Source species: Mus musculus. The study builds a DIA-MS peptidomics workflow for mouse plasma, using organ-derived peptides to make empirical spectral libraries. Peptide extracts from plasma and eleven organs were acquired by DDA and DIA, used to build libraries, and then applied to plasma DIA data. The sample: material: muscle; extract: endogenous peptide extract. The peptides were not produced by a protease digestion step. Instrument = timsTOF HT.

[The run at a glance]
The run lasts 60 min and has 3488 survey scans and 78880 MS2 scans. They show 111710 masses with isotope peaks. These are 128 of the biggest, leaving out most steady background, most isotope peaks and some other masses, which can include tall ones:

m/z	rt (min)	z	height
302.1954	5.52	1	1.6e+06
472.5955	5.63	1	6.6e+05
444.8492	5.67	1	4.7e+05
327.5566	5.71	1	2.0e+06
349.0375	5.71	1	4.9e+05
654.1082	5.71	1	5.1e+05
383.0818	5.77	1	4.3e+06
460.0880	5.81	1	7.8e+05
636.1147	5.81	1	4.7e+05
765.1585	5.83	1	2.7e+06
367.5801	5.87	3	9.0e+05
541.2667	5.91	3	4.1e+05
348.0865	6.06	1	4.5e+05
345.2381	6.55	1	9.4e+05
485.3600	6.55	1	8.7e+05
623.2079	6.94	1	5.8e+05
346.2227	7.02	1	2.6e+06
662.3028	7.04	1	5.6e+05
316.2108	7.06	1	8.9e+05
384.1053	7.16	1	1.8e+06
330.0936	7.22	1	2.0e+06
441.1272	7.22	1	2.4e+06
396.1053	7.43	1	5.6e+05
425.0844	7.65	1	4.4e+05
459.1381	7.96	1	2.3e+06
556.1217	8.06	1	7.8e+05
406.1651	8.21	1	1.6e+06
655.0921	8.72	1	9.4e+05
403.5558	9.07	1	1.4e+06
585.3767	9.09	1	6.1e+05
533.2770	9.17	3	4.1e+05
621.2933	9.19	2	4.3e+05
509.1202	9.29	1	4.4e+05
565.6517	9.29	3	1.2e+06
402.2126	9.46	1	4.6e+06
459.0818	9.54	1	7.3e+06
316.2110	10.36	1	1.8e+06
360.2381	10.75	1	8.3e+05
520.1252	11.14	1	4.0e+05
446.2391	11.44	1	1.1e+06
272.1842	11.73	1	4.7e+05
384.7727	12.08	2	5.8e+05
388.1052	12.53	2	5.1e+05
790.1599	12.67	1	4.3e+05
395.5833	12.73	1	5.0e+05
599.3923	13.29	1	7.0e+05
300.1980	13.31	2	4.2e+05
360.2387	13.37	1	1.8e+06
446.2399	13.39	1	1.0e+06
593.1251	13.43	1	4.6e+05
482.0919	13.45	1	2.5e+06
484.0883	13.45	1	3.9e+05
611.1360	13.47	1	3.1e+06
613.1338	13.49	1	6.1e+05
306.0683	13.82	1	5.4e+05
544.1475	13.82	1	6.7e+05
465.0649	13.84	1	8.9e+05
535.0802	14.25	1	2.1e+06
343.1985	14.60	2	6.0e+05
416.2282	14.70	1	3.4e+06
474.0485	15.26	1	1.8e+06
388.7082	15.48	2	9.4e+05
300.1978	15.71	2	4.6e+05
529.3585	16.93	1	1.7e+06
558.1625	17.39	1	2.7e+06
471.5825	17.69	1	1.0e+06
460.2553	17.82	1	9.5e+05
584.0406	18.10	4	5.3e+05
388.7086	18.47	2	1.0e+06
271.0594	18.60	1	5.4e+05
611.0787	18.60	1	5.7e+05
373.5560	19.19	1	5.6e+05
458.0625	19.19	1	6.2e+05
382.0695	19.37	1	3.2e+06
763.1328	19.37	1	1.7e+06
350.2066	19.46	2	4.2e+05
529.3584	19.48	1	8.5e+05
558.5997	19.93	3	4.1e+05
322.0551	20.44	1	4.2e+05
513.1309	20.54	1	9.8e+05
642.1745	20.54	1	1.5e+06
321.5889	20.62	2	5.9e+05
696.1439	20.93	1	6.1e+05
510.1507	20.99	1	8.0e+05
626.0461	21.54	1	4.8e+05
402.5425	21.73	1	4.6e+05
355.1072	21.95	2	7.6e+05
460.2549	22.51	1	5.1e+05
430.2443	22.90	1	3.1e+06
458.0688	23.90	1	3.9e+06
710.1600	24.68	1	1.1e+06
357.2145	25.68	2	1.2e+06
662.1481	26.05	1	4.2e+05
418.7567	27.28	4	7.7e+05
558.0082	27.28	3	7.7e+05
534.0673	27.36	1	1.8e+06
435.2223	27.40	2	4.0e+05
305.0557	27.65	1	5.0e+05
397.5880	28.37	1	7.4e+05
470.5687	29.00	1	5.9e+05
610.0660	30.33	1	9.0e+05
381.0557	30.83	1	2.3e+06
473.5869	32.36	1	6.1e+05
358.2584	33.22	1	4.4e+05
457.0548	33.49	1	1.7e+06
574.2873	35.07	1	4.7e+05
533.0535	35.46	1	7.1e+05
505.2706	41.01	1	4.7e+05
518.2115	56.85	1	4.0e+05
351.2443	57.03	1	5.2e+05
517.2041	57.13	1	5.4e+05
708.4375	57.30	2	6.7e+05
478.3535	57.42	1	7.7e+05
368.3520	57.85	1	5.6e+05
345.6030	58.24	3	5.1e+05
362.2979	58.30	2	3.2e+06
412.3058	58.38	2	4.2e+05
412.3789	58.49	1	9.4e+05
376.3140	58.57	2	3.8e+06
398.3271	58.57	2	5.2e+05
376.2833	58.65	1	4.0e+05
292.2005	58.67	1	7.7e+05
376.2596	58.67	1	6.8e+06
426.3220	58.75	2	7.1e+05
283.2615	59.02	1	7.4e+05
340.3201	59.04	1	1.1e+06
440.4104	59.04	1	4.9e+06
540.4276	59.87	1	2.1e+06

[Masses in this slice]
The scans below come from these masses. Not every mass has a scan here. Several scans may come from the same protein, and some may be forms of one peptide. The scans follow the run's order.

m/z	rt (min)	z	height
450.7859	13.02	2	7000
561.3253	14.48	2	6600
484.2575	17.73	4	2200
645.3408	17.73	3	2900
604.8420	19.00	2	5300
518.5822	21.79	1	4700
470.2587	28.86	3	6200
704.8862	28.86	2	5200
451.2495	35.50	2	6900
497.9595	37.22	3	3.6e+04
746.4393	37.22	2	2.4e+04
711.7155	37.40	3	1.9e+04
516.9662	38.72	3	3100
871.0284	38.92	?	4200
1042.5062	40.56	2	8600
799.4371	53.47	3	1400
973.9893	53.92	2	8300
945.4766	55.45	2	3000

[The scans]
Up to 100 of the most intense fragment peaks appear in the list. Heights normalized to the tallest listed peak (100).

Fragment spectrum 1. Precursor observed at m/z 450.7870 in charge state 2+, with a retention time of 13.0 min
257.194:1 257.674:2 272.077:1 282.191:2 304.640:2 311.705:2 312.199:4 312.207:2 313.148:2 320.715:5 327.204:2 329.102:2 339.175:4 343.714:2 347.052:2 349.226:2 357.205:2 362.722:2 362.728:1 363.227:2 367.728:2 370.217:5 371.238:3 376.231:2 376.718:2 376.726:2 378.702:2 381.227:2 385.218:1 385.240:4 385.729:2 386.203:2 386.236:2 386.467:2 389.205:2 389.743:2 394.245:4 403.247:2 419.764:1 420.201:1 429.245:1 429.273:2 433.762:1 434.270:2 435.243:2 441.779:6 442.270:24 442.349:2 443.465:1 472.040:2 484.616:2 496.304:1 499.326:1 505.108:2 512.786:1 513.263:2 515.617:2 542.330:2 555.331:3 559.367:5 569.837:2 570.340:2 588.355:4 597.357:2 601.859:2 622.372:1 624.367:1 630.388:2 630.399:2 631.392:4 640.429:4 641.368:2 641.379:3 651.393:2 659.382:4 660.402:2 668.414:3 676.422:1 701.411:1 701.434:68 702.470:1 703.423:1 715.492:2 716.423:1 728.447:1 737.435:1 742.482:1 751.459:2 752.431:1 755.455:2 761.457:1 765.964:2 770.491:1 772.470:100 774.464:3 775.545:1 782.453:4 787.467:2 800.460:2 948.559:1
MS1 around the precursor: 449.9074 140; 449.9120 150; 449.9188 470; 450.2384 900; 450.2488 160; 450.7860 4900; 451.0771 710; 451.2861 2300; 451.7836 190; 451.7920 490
Peptide: KAAARGLTL (very strong, 99%)
Protein: Tripeptidyl-peptidase 1 (Tpp1, O89023)
Annotation: 403.25 -> y4 | 559.37 -> y5 | 630.40 -> y6 | 701.43 -> y7 | 772.47 -> y8 | 555.33 -> b6 | 668.41 -> b7 | 385.24 -> b8^2 | 542.33 -> y5-NH3 | 755.46 -> y8-NH3 | 651.39 -> b7-NH3 | 751.46 -> b8-H2O | 752.43 -> b8-NH3 | 376.23 -> b8-H2O^2 | 376.73 -> b8-NH3^2 | 640.43 -> a7 | 441.78 -> p-H2O^2 | 442.27 -> p-NH3^2

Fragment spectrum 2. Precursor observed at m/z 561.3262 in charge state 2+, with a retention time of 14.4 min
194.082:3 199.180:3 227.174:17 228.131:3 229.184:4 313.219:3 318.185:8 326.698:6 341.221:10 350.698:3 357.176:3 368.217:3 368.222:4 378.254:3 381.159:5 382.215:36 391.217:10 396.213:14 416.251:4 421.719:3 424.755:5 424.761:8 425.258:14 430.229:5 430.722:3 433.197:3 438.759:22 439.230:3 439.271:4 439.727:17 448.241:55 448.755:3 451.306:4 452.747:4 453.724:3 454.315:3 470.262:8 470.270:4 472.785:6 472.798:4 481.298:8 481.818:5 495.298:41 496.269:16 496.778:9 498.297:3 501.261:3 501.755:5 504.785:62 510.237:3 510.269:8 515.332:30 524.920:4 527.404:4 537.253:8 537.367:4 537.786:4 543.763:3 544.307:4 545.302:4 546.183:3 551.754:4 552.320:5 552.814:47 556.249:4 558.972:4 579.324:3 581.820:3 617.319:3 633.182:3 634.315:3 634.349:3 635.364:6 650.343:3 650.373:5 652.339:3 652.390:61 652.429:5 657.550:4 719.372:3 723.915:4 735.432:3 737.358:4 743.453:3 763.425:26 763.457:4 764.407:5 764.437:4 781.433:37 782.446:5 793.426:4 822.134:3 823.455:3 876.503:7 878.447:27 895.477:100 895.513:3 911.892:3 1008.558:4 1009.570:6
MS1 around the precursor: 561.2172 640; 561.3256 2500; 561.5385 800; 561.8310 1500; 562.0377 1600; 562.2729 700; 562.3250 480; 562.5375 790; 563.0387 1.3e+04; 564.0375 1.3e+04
Peptide: LINEHRILN (very strong, 99%)
Protein: Tripeptidyl-peptidase 1 (Tpp1, O89023)
Annotation: 515.33 -> y4 | 652.39 -> y5 | 326.70 -> y5^2 | 781.43 -> y6 | 391.22 -> y6^2 | 895.48 -> y7 | 448.24 -> y7^2 | 1008.56 -> y8 | 504.79 -> y8^2 | 227.17 -> b2 | 341.22 -> b3 | 470.26 -> b4 | 763.43 -> b6 | 382.22 -> b6^2 | 876.50 -> b7 | 438.76 -> b7^2 | 495.30 -> b8^2 | 635.36 -> y5-NH3 | 318.19 -> y5-NH3^2 | 764.41 -> y6-NH3 | 878.45 -> y7-NH3 | 439.23 -> y7-H2O^2 | 439.73 -> y7-NH3^2 | 496.27 -> y8-NH3^2 | 199.18 -> a2 | 735.43 -> a6 | 552.32 -> p-H2O^2 | 552.81 -> p-NH3^2 | 357.18 -> internal INE | 537.25 -> internal NEHR

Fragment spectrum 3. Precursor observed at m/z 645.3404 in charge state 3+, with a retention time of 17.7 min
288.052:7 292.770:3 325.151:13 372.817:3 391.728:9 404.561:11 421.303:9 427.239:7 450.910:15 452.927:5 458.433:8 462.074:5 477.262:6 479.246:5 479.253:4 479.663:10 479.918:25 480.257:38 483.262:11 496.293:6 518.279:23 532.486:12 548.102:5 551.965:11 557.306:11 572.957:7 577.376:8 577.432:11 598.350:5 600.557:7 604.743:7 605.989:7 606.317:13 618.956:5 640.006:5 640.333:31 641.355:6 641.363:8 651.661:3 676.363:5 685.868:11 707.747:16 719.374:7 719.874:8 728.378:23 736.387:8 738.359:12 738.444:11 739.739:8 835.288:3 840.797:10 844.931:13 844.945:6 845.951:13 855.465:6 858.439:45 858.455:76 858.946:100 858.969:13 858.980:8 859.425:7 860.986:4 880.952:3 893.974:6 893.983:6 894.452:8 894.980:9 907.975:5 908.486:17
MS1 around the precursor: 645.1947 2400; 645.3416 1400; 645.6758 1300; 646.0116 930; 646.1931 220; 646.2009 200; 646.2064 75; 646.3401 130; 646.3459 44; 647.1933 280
Peptide: GRHKFRPSFPASSPYVT (strong, 90%)
Protein: Tripeptidyl-peptidase 1 (Tpp1, O89023)
Annotation: 479.25 -> y4 | 391.73 -> b6^2 | 557.31 -> b9^2 | 641.36 -> b11^2 | 728.38 -> b13^2 | 858.44 -> b15^2 | 907.98 -> b16^2 | 676.36 -> b12-NH3^2 | 719.37 -> b13-H2O^2 | 719.87 -> b13-NH3^2

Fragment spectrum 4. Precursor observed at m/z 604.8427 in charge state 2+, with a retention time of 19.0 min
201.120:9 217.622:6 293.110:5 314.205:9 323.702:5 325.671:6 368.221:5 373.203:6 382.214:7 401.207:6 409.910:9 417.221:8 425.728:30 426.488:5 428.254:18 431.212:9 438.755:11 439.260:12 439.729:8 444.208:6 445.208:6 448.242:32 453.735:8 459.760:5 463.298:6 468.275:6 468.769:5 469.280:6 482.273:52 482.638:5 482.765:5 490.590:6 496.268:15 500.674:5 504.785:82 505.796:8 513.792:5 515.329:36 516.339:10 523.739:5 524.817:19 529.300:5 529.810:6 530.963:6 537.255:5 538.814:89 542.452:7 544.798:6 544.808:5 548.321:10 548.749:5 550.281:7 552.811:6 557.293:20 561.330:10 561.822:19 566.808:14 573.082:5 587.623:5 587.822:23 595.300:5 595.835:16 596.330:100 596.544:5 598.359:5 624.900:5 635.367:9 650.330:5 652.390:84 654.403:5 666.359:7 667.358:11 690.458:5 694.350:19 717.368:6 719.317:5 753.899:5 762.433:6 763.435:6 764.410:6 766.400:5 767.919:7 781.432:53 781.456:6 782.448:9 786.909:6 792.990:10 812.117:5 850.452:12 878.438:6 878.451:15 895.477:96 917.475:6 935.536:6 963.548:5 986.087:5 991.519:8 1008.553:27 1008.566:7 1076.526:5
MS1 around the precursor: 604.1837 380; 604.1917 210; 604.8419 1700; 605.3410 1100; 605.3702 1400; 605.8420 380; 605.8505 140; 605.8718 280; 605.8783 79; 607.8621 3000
Relative to scan 2, this peptide measures about 87.03 Da heavier. The peaks in common include that scan's y4, y5, y6, y7, y7^2, y8 and y8^2. Moved by the same mass, divided by the ion's charge: that scan's b2 to 314.21 (b3 here), b3 to 428.25 (b4 here), b4 to 557.29 (b5 here), b6 to 850.45 (b7 here), b6^2 to 425.73 (b7^2 here).
Peptide: SLINEHRILN (very strong, 99%)
Protein: Tripeptidyl-peptidase 1 (Tpp1, O89023)
Annotation: 515.33 -> y4 | 652.39 -> y5 | 781.43 -> y6 | 895.48 -> y7 | 448.24 -> y7^2 | 1008.55 -> y8 | 504.79 -> y8^2 | 561.33 -> y9^2 | 201.12 -> b2 | 314.21 -> b3 | 428.25 -> b4 | 557.29 -> b5 | 694.35 -> b6 | 850.45 -> b7 | 425.73 -> b7^2 | 963.55 -> b8 | 482.27 -> b8^2 | 538.81 -> b9^2 | 635.37 -> y5-NH3 | 764.41 -> y6-NH3 | 382.21 -> y6-H2O^2 | 878.45 -> y7-NH3 | 439.73 -> y7-NH3^2 | 991.52 -> y8-NH3 | 496.27 -> y8-NH3^2 | 552.81 -> y9-NH3^2 | 417.22 -> b7-NH3^2 | 529.81 -> b9-H2O^2 | 529.30 -> a5 | 666.36 -> a6 | 935.54 -> a8 | 595.84 -> p-H2O^2 | 596.33 -> p-NH3^2 | 537.26 -> internal NEHR

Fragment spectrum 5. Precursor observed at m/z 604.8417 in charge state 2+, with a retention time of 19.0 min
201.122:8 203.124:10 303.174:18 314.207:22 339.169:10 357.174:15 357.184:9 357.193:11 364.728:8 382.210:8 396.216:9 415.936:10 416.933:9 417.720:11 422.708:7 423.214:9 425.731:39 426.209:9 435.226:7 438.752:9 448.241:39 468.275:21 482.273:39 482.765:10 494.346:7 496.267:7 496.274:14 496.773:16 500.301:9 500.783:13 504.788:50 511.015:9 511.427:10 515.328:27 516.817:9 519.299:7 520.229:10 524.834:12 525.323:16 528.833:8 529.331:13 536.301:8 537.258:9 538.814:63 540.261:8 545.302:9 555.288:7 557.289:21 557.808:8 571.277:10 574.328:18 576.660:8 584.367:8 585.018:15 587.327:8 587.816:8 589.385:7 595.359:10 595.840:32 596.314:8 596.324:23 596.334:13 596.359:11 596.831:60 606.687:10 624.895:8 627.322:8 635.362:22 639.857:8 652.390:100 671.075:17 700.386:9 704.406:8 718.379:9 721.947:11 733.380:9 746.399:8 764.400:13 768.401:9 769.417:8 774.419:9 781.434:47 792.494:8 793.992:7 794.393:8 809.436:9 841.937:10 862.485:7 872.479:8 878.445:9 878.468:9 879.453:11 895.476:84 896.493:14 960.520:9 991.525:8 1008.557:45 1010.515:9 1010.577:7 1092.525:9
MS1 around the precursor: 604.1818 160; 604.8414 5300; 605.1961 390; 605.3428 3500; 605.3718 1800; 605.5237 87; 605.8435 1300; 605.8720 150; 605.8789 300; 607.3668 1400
The same precursor as scan 4 and at about the same time. Shared peaks include scan 4's b9^2, y4, y5, y6, y7, y7^2, y8 and y8^2.
Peptide: SLINEHRILN (very strong, 99%)
Protein: Tripeptidyl-peptidase 1 (Tpp1, O89023)
Annotation: 515.33 -> y4 | 652.39 -> y5 | 781.43 -> y6 | 895.48 -> y7 | 448.24 -> y7^2 | 1008.56 -> y8 | 504.79 -> y8^2 | 201.12 -> b2 | 314.21 -> b3 | 557.29 -> b5 | 425.73 -> b7^2 | 482.27 -> b8^2 | 538.81 -> b9^2 | 635.36 -> y5-NH3 | 764.40 -> y6-NH3 | 382.21 -> y6-H2O^2 | 878.45 -> y7-NH3 | 991.53 -> y8-NH3 | 496.27 -> y8-NH3^2 | 540.26 -> b5-NH3 | 339.17 -> b6-NH3^2 | 595.84 -> p-H2O^2 | 596.32 -> p-NH3^2 | 357.17 -> internal INE

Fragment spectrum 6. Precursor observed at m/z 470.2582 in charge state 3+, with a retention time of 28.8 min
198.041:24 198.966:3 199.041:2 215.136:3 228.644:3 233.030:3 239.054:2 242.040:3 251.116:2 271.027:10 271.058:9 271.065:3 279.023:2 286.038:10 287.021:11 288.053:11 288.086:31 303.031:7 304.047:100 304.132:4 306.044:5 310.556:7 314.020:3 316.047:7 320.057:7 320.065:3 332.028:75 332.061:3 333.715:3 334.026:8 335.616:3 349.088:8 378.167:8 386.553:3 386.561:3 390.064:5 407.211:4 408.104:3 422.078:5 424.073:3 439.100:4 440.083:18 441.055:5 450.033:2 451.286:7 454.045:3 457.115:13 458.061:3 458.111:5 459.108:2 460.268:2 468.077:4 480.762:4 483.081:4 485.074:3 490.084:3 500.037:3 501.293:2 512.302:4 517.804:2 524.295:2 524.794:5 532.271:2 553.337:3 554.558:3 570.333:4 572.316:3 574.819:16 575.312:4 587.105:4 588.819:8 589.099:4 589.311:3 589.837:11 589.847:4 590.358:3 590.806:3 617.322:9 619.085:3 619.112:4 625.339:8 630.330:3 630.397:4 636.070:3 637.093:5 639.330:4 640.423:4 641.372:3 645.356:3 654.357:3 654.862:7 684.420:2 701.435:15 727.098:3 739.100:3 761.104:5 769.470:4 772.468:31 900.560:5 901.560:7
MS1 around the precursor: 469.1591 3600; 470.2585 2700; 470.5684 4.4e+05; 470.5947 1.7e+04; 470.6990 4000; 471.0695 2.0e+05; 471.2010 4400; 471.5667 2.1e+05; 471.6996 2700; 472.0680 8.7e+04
Against scan 1, the neutral mass is about 508.19 Da heavier. Shared peaks include scan 1's y6, y7 and y8. Shifted by that mass, divided by the ion's charge: scan 1's b8^2 to 639.33 (b12^2 here).
Peptide: TEFMKAAARGLTL (strong, 90%)
Protein: Tripeptidyl-peptidase 1 (Tpp1, O89023)
Annotation: 630.40 -> y6 | 701.44 -> y7 | 772.47 -> y8 | 900.56 -> y9 | 589.84 -> y11^2 | 654.36 -> y12^2 | 378.17 -> b3 | 532.27 -> b10^2 | 588.82 -> b11^2 | 639.33 -> b12^2 | 215.14 -> y2-H2O | 645.36 -> y12-H2O^2 | 630.33 -> b12-H2O^2

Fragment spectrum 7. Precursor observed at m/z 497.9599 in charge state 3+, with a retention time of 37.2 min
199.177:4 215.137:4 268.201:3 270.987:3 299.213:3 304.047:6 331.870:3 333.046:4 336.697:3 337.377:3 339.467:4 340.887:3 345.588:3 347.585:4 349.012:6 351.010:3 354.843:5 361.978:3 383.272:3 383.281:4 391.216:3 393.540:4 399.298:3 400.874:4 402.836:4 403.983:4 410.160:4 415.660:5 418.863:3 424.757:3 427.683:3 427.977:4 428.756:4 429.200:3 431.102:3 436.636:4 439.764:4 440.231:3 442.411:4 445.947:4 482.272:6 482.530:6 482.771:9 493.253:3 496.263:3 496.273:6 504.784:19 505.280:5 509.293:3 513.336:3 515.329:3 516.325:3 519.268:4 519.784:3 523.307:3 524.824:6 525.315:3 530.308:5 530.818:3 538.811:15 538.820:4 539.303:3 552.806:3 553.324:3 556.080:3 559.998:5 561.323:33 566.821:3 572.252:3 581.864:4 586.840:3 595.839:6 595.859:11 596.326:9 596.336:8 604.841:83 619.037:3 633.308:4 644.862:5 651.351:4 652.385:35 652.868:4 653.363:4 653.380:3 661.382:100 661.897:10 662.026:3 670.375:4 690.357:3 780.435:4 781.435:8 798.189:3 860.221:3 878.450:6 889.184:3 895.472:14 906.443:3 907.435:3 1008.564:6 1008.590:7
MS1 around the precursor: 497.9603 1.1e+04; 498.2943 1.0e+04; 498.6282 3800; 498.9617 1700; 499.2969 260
Against scan 4, the neutral mass is about 283.19 Da heavier. Shared peaks include scan 4's y4, y5, y6, y7, y8, y8^2 and y9^2.
Peptide: GILSLINEHRILN (very strong, 99%)
Protein: Tripeptidyl-peptidase 1 (Tpp1, O89023)
Annotation: 515.33 -> y4 | 652.39 -> y5 | 781.44 -> y6 | 391.22 -> y6^2 | 895.47 -> y7 | 1008.56 -> y8 | 504.78 -> y8^2 | 561.32 -> y9^2 | 604.84 -> y10^2 | 661.38 -> y11^2 | 878.45 -> y7-NH3 | 496.27 -> y8-NH3^2 | 552.81 -> y9-NH3^2 | 595.84 -> y10-H2O^2 | 596.33 -> y10-NH3^2 | 652.87 -> y11-NH3^2 | 596.34 -> y10-H2O^2+i

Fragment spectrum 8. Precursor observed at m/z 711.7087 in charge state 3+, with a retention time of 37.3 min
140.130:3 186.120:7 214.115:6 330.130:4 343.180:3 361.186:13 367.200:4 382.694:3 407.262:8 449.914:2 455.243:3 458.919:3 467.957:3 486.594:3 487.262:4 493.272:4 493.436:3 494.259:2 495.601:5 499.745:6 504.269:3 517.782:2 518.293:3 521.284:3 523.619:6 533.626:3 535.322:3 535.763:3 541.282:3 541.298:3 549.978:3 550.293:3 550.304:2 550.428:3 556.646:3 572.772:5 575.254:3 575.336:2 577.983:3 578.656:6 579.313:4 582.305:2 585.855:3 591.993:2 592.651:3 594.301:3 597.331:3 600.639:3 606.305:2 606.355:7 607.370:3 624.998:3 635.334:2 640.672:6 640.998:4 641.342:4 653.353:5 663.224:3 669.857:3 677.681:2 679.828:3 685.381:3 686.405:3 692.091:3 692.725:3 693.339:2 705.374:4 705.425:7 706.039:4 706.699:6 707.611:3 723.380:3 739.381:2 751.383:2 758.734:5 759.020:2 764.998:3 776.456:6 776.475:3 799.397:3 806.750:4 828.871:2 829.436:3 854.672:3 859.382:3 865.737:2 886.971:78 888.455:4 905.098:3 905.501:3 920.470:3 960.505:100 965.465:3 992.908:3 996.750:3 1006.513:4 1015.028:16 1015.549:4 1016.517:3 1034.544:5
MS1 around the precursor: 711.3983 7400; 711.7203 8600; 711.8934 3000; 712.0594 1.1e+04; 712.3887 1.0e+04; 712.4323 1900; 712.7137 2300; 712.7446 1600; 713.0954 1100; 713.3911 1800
Peptide: NVFPRPPYQEEAVAQFLK (very strong, 99%)
Protein: Tripeptidyl-peptidase 1 (Tpp1, O89023)
Annotation: 407.26 -> y3 | 535.32 -> y4 | 606.36 -> y5 | 705.43 -> y6 | 776.48 -> y7 | 905.50 -> y8 | 1034.54 -> y9 | 517.78 -> y9^2 | 886.97 -> y15^2 | 960.51 -> y16^2 | 640.67 -> y16^3 | 214.12 -> b2 | 361.19 -> b3 | 550.29 -> b9^2 | 518.29 -> y4-NH3 | 751.38 -> y13-H2O^2 | 829.44 -> y14-H2O^2 | 343.18 -> b3-H2O | 541.28 -> b9-H2O^2 | 606.31 -> b10-NH3^2 | 706.04 -> p-NH3^3 | 330.13 -> internal EEA | 739.38 -> internal PRPPYQ

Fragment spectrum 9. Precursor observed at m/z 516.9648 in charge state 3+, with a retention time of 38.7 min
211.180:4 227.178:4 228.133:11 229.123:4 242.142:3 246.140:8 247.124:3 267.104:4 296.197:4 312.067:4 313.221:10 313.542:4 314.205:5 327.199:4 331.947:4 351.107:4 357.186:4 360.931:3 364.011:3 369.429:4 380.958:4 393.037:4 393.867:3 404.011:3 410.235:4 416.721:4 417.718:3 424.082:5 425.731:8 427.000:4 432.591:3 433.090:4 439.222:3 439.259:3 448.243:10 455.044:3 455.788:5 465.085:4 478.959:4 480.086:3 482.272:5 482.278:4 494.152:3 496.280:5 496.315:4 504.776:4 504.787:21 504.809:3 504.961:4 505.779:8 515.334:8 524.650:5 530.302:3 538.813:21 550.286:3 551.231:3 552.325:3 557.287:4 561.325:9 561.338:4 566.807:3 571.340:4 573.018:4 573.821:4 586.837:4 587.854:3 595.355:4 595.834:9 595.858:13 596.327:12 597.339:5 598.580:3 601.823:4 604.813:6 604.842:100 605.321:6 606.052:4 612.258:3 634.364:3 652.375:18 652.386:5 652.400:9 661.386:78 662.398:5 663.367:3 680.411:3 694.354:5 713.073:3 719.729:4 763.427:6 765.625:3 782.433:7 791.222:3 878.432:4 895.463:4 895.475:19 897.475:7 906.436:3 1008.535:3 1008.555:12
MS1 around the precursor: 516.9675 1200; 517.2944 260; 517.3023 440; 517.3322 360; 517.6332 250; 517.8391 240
Against scan 7, this peptide measures about 57.01 Da heavier. Shared peaks include that scan's y4, y5, y7, y8, y8^2, y9^2, y10^2 and y11^2.
Peptide: GGILSLINEHRILN (very strong, 99%)
Protein: Tripeptidyl-peptidase 1 (Tpp1, O89023)
Annotation: 246.14 -> y2 | 515.33 -> y4 | 652.39 -> y5 | 895.48 -> y7 | 448.24 -> y7^2 | 1008.56 -> y8 | 504.79 -> y8^2 | 561.33 -> y9^2 | 604.84 -> y10^2 | 661.39 -> y11^2 | 228.13 -> b3 | 595.83 -> b11^2 | 652.38 -> b12^2 | 763.43 -> y6-H2O | 878.43 -> y7-NH3 | 552.33 -> y9-H2O^2 | 596.33 -> y10-NH3^2 | 410.24 -> b5-H2O | 586.84 -> b11-H2O^2 | 296.20 -> internal ILS-H2O | 314.21 -> internal ILS

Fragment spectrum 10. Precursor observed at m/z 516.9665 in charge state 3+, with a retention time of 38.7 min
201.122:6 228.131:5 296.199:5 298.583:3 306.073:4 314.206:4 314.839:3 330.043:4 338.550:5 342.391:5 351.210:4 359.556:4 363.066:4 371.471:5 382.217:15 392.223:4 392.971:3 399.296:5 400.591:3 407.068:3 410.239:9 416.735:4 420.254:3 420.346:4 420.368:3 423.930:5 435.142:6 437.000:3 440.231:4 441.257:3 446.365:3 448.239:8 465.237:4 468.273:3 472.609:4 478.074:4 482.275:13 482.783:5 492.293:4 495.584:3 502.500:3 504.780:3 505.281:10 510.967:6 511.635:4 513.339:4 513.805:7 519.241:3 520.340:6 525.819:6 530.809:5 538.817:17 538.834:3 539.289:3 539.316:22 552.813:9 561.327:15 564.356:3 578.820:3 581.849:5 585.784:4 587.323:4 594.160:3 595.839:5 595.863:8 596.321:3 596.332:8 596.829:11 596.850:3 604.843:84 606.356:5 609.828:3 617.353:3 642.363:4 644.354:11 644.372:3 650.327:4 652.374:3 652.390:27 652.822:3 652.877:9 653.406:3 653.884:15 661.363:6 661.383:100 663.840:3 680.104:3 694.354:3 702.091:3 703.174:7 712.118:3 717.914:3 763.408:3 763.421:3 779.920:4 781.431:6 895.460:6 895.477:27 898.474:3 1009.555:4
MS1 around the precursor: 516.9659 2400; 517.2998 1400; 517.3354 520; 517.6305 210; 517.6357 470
Same precursor as scan 9 and at about the same time. The peaks in common include that scan's b12^2, y5, y7, y7^2, y8^2, y9^2, y10^2 and y11^2.
Peptide: GGILSLINEHRILN (very strong, 99%)
Protein: Tripeptidyl-peptidase 1 (Tpp1, O89023)
Annotation: 652.39 -> y5 | 781.43 -> y6 | 895.48 -> y7 | 448.24 -> y7^2 | 504.78 -> y8^2 | 561.33 -> y9^2 | 604.84 -> y10^2 | 661.38 -> y11^2 | 441.26 -> y11^3 | 717.91 -> y12^2 | 228.13 -> b3 | 595.84 -> b11^2 | 652.37 -> b12^2 | 763.42 -> y6-H2O | 382.22 -> y6-H2O^2 | 552.81 -> y9-NH3^2 | 596.33 -> y10-NH3^2 | 652.88 -> y11-NH3^2 | 410.24 -> b5-H2O | 587.32 -> b11-NH3^2 | 510.97 -> p-H2O^3 | 201.12 -> internal LS | 296.20 -> internal ILS-H2O | 314.21 -> internal ILS | 596.83 -> y10-NH3^2+i

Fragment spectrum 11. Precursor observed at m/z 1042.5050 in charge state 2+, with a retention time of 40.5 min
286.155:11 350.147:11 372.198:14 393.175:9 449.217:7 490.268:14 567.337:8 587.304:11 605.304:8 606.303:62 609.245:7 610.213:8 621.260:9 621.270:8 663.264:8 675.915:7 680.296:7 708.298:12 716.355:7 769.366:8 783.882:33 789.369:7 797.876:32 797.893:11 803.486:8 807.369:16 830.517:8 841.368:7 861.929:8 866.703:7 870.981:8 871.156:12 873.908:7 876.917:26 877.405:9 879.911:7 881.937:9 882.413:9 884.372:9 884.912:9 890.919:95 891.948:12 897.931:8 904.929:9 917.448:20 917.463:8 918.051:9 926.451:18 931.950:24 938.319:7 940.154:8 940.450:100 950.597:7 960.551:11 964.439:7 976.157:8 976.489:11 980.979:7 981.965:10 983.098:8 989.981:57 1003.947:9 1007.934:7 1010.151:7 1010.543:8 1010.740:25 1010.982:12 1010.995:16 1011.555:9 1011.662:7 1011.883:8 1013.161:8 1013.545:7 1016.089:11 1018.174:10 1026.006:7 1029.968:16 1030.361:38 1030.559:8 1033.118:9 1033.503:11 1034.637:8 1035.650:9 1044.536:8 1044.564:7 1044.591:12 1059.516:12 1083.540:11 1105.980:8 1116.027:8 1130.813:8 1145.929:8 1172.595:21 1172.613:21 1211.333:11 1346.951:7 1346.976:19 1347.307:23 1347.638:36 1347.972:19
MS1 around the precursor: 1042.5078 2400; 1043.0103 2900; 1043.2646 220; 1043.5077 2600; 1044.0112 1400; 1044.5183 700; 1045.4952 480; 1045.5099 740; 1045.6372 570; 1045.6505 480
Peptide: ASGRAYPDVAALSDGYWVVS (very strong, 99%)
Protein: Tripeptidyl-peptidase 1 (Tpp1, O89023)
Annotation: 490.27 -> y4 | 372.20 -> b4 | 606.30 -> b6 | 917.45 -> b9 | 1059.52 -> b11 | 1172.61 -> b12 | 716.36 -> b15^2 | 797.88 -> b16^2 | 890.92 -> b17^2 | 940.45 -> b18^2 | 989.98 -> b19^2 | 807.37 -> y7-H2O | 926.45 -> y17-NH3^2 | 789.37 -> b16-NH3^2 | 882.41 -> b17-NH3^2 | 931.95 -> b18-NH3^2 | 980.98 -> b19-H2O^2 | 1033.50 -> p-H2O^2 | 449.22 -> internal YWV

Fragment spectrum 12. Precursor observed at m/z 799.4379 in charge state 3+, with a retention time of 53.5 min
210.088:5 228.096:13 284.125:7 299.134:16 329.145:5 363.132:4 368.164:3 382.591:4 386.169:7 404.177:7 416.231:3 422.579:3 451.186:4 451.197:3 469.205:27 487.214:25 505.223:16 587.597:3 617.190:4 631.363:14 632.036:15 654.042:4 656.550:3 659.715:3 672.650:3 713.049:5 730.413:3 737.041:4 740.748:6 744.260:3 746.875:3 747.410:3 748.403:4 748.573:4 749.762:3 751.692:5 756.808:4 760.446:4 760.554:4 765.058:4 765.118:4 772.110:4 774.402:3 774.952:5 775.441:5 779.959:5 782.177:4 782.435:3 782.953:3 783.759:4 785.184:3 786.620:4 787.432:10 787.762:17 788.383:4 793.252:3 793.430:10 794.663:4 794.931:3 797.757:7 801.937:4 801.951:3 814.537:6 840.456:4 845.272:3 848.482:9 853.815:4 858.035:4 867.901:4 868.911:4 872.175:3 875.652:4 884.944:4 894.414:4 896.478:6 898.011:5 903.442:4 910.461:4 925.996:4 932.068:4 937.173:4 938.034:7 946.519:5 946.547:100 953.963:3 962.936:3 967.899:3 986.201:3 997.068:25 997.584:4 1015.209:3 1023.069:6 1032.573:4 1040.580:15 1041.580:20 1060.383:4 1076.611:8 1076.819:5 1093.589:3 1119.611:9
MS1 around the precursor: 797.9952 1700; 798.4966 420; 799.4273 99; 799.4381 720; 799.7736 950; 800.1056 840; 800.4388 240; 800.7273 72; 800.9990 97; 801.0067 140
Peptide: GTSASTPVFGGILSLINEHRILN (strong, 90%)
Protein: Tripeptidyl-peptidase 1 (Tpp1, O89023)
Annotation: 774.95 -> y14^2 | 848.48 -> y15^2 | 898.01 -> y16^2 | 946.55 -> y17^2 | 997.07 -> y18^2 | 1040.58 -> y19^2 | 1119.61 -> y21^2 | 404.18 -> b5 | 505.22 -> b6 | 938.03 -> y17-NH3^2 | 228.10 -> b3-H2O | 299.13 -> b4-H2O | 386.17 -> b5-H2O | 487.21 -> b6-H2O | 793.43 -> p-H2O^3

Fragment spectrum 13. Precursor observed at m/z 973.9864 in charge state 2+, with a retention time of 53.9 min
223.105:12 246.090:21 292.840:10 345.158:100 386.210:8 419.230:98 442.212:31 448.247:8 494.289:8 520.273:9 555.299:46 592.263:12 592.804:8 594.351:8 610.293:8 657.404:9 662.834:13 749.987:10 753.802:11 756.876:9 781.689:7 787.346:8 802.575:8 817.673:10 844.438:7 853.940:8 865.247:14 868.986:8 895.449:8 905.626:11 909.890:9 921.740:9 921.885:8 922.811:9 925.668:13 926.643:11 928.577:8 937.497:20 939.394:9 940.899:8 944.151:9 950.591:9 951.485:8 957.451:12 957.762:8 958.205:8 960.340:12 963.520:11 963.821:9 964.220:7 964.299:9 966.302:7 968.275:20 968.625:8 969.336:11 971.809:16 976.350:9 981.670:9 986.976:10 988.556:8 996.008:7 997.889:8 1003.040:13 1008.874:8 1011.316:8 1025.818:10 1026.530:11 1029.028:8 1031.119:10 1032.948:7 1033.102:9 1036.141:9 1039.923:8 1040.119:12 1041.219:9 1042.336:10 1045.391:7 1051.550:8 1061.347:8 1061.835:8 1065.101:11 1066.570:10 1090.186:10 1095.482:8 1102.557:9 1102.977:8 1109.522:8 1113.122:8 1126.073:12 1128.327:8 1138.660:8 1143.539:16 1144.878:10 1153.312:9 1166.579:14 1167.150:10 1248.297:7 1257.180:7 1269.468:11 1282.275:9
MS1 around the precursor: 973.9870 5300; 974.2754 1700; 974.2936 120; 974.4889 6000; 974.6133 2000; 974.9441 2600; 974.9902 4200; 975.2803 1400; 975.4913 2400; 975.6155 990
Peptide: NMVPIPWVSGTSASTPVFG (strong, 90%)
Protein: Tripeptidyl-peptidase 1 (Tpp1, O89023)
Annotation: 223.11 -> y2 | 419.23 -> y4 | 520.27 -> y5 | 246.09 -> b2 | 345.16 -> b3 | 442.21 -> b4 | 555.30 -> b5 | 937.50 -> b8

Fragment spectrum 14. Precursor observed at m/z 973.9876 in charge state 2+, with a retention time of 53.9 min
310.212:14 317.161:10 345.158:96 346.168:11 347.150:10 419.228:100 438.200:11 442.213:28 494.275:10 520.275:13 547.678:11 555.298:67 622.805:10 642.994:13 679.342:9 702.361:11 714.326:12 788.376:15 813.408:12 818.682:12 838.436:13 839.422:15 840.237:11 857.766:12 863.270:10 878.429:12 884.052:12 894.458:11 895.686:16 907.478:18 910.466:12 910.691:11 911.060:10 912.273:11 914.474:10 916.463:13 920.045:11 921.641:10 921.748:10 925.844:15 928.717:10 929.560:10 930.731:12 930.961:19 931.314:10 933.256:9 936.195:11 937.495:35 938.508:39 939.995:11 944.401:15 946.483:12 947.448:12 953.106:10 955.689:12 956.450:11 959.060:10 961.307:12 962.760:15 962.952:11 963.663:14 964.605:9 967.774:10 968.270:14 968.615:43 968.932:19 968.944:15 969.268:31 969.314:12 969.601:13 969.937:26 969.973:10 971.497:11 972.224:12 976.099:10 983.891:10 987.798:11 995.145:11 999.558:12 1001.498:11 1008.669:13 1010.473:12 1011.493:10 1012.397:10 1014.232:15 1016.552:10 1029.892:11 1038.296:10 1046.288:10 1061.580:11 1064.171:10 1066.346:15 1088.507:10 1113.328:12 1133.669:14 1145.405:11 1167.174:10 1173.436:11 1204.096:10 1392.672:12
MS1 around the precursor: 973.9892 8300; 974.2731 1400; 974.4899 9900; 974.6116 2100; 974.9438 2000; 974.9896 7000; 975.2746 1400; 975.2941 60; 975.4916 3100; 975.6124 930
Same precursor as scan 13 and at about the same time. Recurring here: that scan's b3, b4, b5, b8, y4 and y5.
Peptide: NMVPIPWVSGTSASTPVFG (strong, 90%)
Protein: Tripeptidyl-peptidase 1 (Tpp1, O89023)
Annotation: 419.23 -> y4 | 520.28 -> y5 | 1010.47 -> y11 | 1392.67 -> y14 | 345.16 -> b3 | 442.21 -> b4 | 555.30 -> b5 | 838.44 -> b7 | 937.50 -> b8 | 317.16 -> a3 | 310.21 -> internal VPI | 494.28 -> internal PIPW

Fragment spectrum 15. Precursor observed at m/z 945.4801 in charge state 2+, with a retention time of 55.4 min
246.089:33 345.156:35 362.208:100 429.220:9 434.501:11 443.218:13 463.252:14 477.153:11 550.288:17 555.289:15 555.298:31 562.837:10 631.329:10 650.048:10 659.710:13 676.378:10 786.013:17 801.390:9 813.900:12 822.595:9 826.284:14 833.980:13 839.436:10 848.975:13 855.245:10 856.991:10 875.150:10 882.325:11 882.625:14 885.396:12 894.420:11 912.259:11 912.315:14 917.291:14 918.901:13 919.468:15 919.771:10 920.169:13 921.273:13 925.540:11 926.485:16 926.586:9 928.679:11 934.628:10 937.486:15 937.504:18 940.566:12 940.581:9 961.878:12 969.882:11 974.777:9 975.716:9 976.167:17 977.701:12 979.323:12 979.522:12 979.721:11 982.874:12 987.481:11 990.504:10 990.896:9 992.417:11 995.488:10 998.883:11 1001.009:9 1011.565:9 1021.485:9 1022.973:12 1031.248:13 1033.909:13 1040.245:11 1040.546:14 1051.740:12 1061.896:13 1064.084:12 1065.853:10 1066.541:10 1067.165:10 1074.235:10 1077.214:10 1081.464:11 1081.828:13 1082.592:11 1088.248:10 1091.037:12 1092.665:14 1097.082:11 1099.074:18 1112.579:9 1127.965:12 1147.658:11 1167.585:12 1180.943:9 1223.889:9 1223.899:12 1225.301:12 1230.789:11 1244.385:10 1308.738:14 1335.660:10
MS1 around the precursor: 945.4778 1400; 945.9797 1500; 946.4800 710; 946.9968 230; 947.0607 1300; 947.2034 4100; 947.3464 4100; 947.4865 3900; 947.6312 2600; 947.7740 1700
Compared with scan 13, the neutral mass is about 57.01 Da lighter. Recurring here: scan 13's b2, b3, b5 and b8. Shifted by that mass: scan 13's y4 to 362.21 (y3 here), y5 to 463.25 (y4 here).
Peptide: NMVPIPWVSGTSASTPVF (strong, 90%)
Protein: Tripeptidyl-peptidase 1 (Tpp1, O89023)
Annotation: 362.21 -> y3 | 463.25 -> y4 | 550.29 -> y5 | 1335.66 -> y13 | 246.09 -> b2 | 345.16 -> b3 | 555.30 -> b5 | 937.50 -> b8 | 919.47 -> b8-H2O

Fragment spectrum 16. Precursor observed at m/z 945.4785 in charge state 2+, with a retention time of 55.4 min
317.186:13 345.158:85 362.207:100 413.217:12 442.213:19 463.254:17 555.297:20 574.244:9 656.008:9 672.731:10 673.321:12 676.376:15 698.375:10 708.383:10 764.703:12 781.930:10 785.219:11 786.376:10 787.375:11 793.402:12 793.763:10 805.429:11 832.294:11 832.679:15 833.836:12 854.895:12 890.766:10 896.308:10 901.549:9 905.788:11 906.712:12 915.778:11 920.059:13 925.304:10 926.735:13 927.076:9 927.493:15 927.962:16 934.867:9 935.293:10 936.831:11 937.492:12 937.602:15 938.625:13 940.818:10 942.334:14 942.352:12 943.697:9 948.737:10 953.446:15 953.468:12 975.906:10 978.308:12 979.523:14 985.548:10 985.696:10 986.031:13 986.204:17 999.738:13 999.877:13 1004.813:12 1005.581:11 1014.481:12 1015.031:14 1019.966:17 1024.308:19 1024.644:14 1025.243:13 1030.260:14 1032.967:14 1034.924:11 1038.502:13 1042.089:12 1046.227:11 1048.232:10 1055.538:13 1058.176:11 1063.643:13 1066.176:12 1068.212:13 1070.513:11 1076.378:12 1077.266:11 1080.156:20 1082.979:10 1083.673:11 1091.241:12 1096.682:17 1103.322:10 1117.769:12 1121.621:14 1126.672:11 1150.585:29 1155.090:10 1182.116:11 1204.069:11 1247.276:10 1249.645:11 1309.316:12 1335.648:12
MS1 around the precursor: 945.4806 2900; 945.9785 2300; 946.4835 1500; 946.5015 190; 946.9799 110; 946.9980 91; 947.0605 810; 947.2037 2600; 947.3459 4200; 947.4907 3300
Same precursor as scan 15 and at about the same time. The peaks in common include scan 15's b3, b5, b8, y3, y4 and y13.
Peptide: NMVPIPWVSGTSASTPVF (strong, 90%)
Protein: Tripeptidyl-peptidase 1 (Tpp1, O89023)
Annotation: 362.21 -> y3 | 463.25 -> y4 | 953.47 -> y10 | 1335.65 -> y13 | 345.16 -> b3 | 442.21 -> b4 | 555.30 -> b5 | 937.49 -> b8

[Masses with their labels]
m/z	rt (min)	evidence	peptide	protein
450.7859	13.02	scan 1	KAAARGLTL	Tpp1
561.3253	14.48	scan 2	LINEHRILN	Tpp1
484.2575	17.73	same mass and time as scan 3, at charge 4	GRHKFRPSFPASSPYVT	Tpp1
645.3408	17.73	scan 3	GRHKFRPSFPASSPYVT	Tpp1
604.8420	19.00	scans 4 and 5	SLINEHRILN	Tpp1
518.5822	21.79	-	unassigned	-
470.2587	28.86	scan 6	TEFMKAAARGLTL	Tpp1
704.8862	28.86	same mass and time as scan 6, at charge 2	TEFMKAAARGLTL	Tpp1
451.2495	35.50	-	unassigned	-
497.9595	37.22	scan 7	GILSLINEHRILN	Tpp1
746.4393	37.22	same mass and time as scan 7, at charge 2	GILSLINEHRILN	Tpp1
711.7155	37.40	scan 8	NVFPRPPYQEEAVAQFLK	Tpp1
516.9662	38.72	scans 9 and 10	GGILSLINEHRILN	Tpp1
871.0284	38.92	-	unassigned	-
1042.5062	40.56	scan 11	ASGRAYPDVAALSDGYWVVS	Tpp1
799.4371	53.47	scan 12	GTSASTPVFGGILSLINEHRILN	Tpp1
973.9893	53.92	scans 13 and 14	NMVPIPWVSGTSASTPVFG	Tpp1
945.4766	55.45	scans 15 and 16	NMVPIPWVSGTSASTPVF	Tpp1

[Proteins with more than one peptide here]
- Scans 1, 2, 3, 4, 5, 6, 7, 8, 9, 10, 11, 12, 13, 14, 15 and 16: 12 peptides of Tripeptidyl-peptidase 1 (Tpp1, O89023). These scans cover residues 341-353, 369-385, 413-430 and 443-494 of its 562 residues.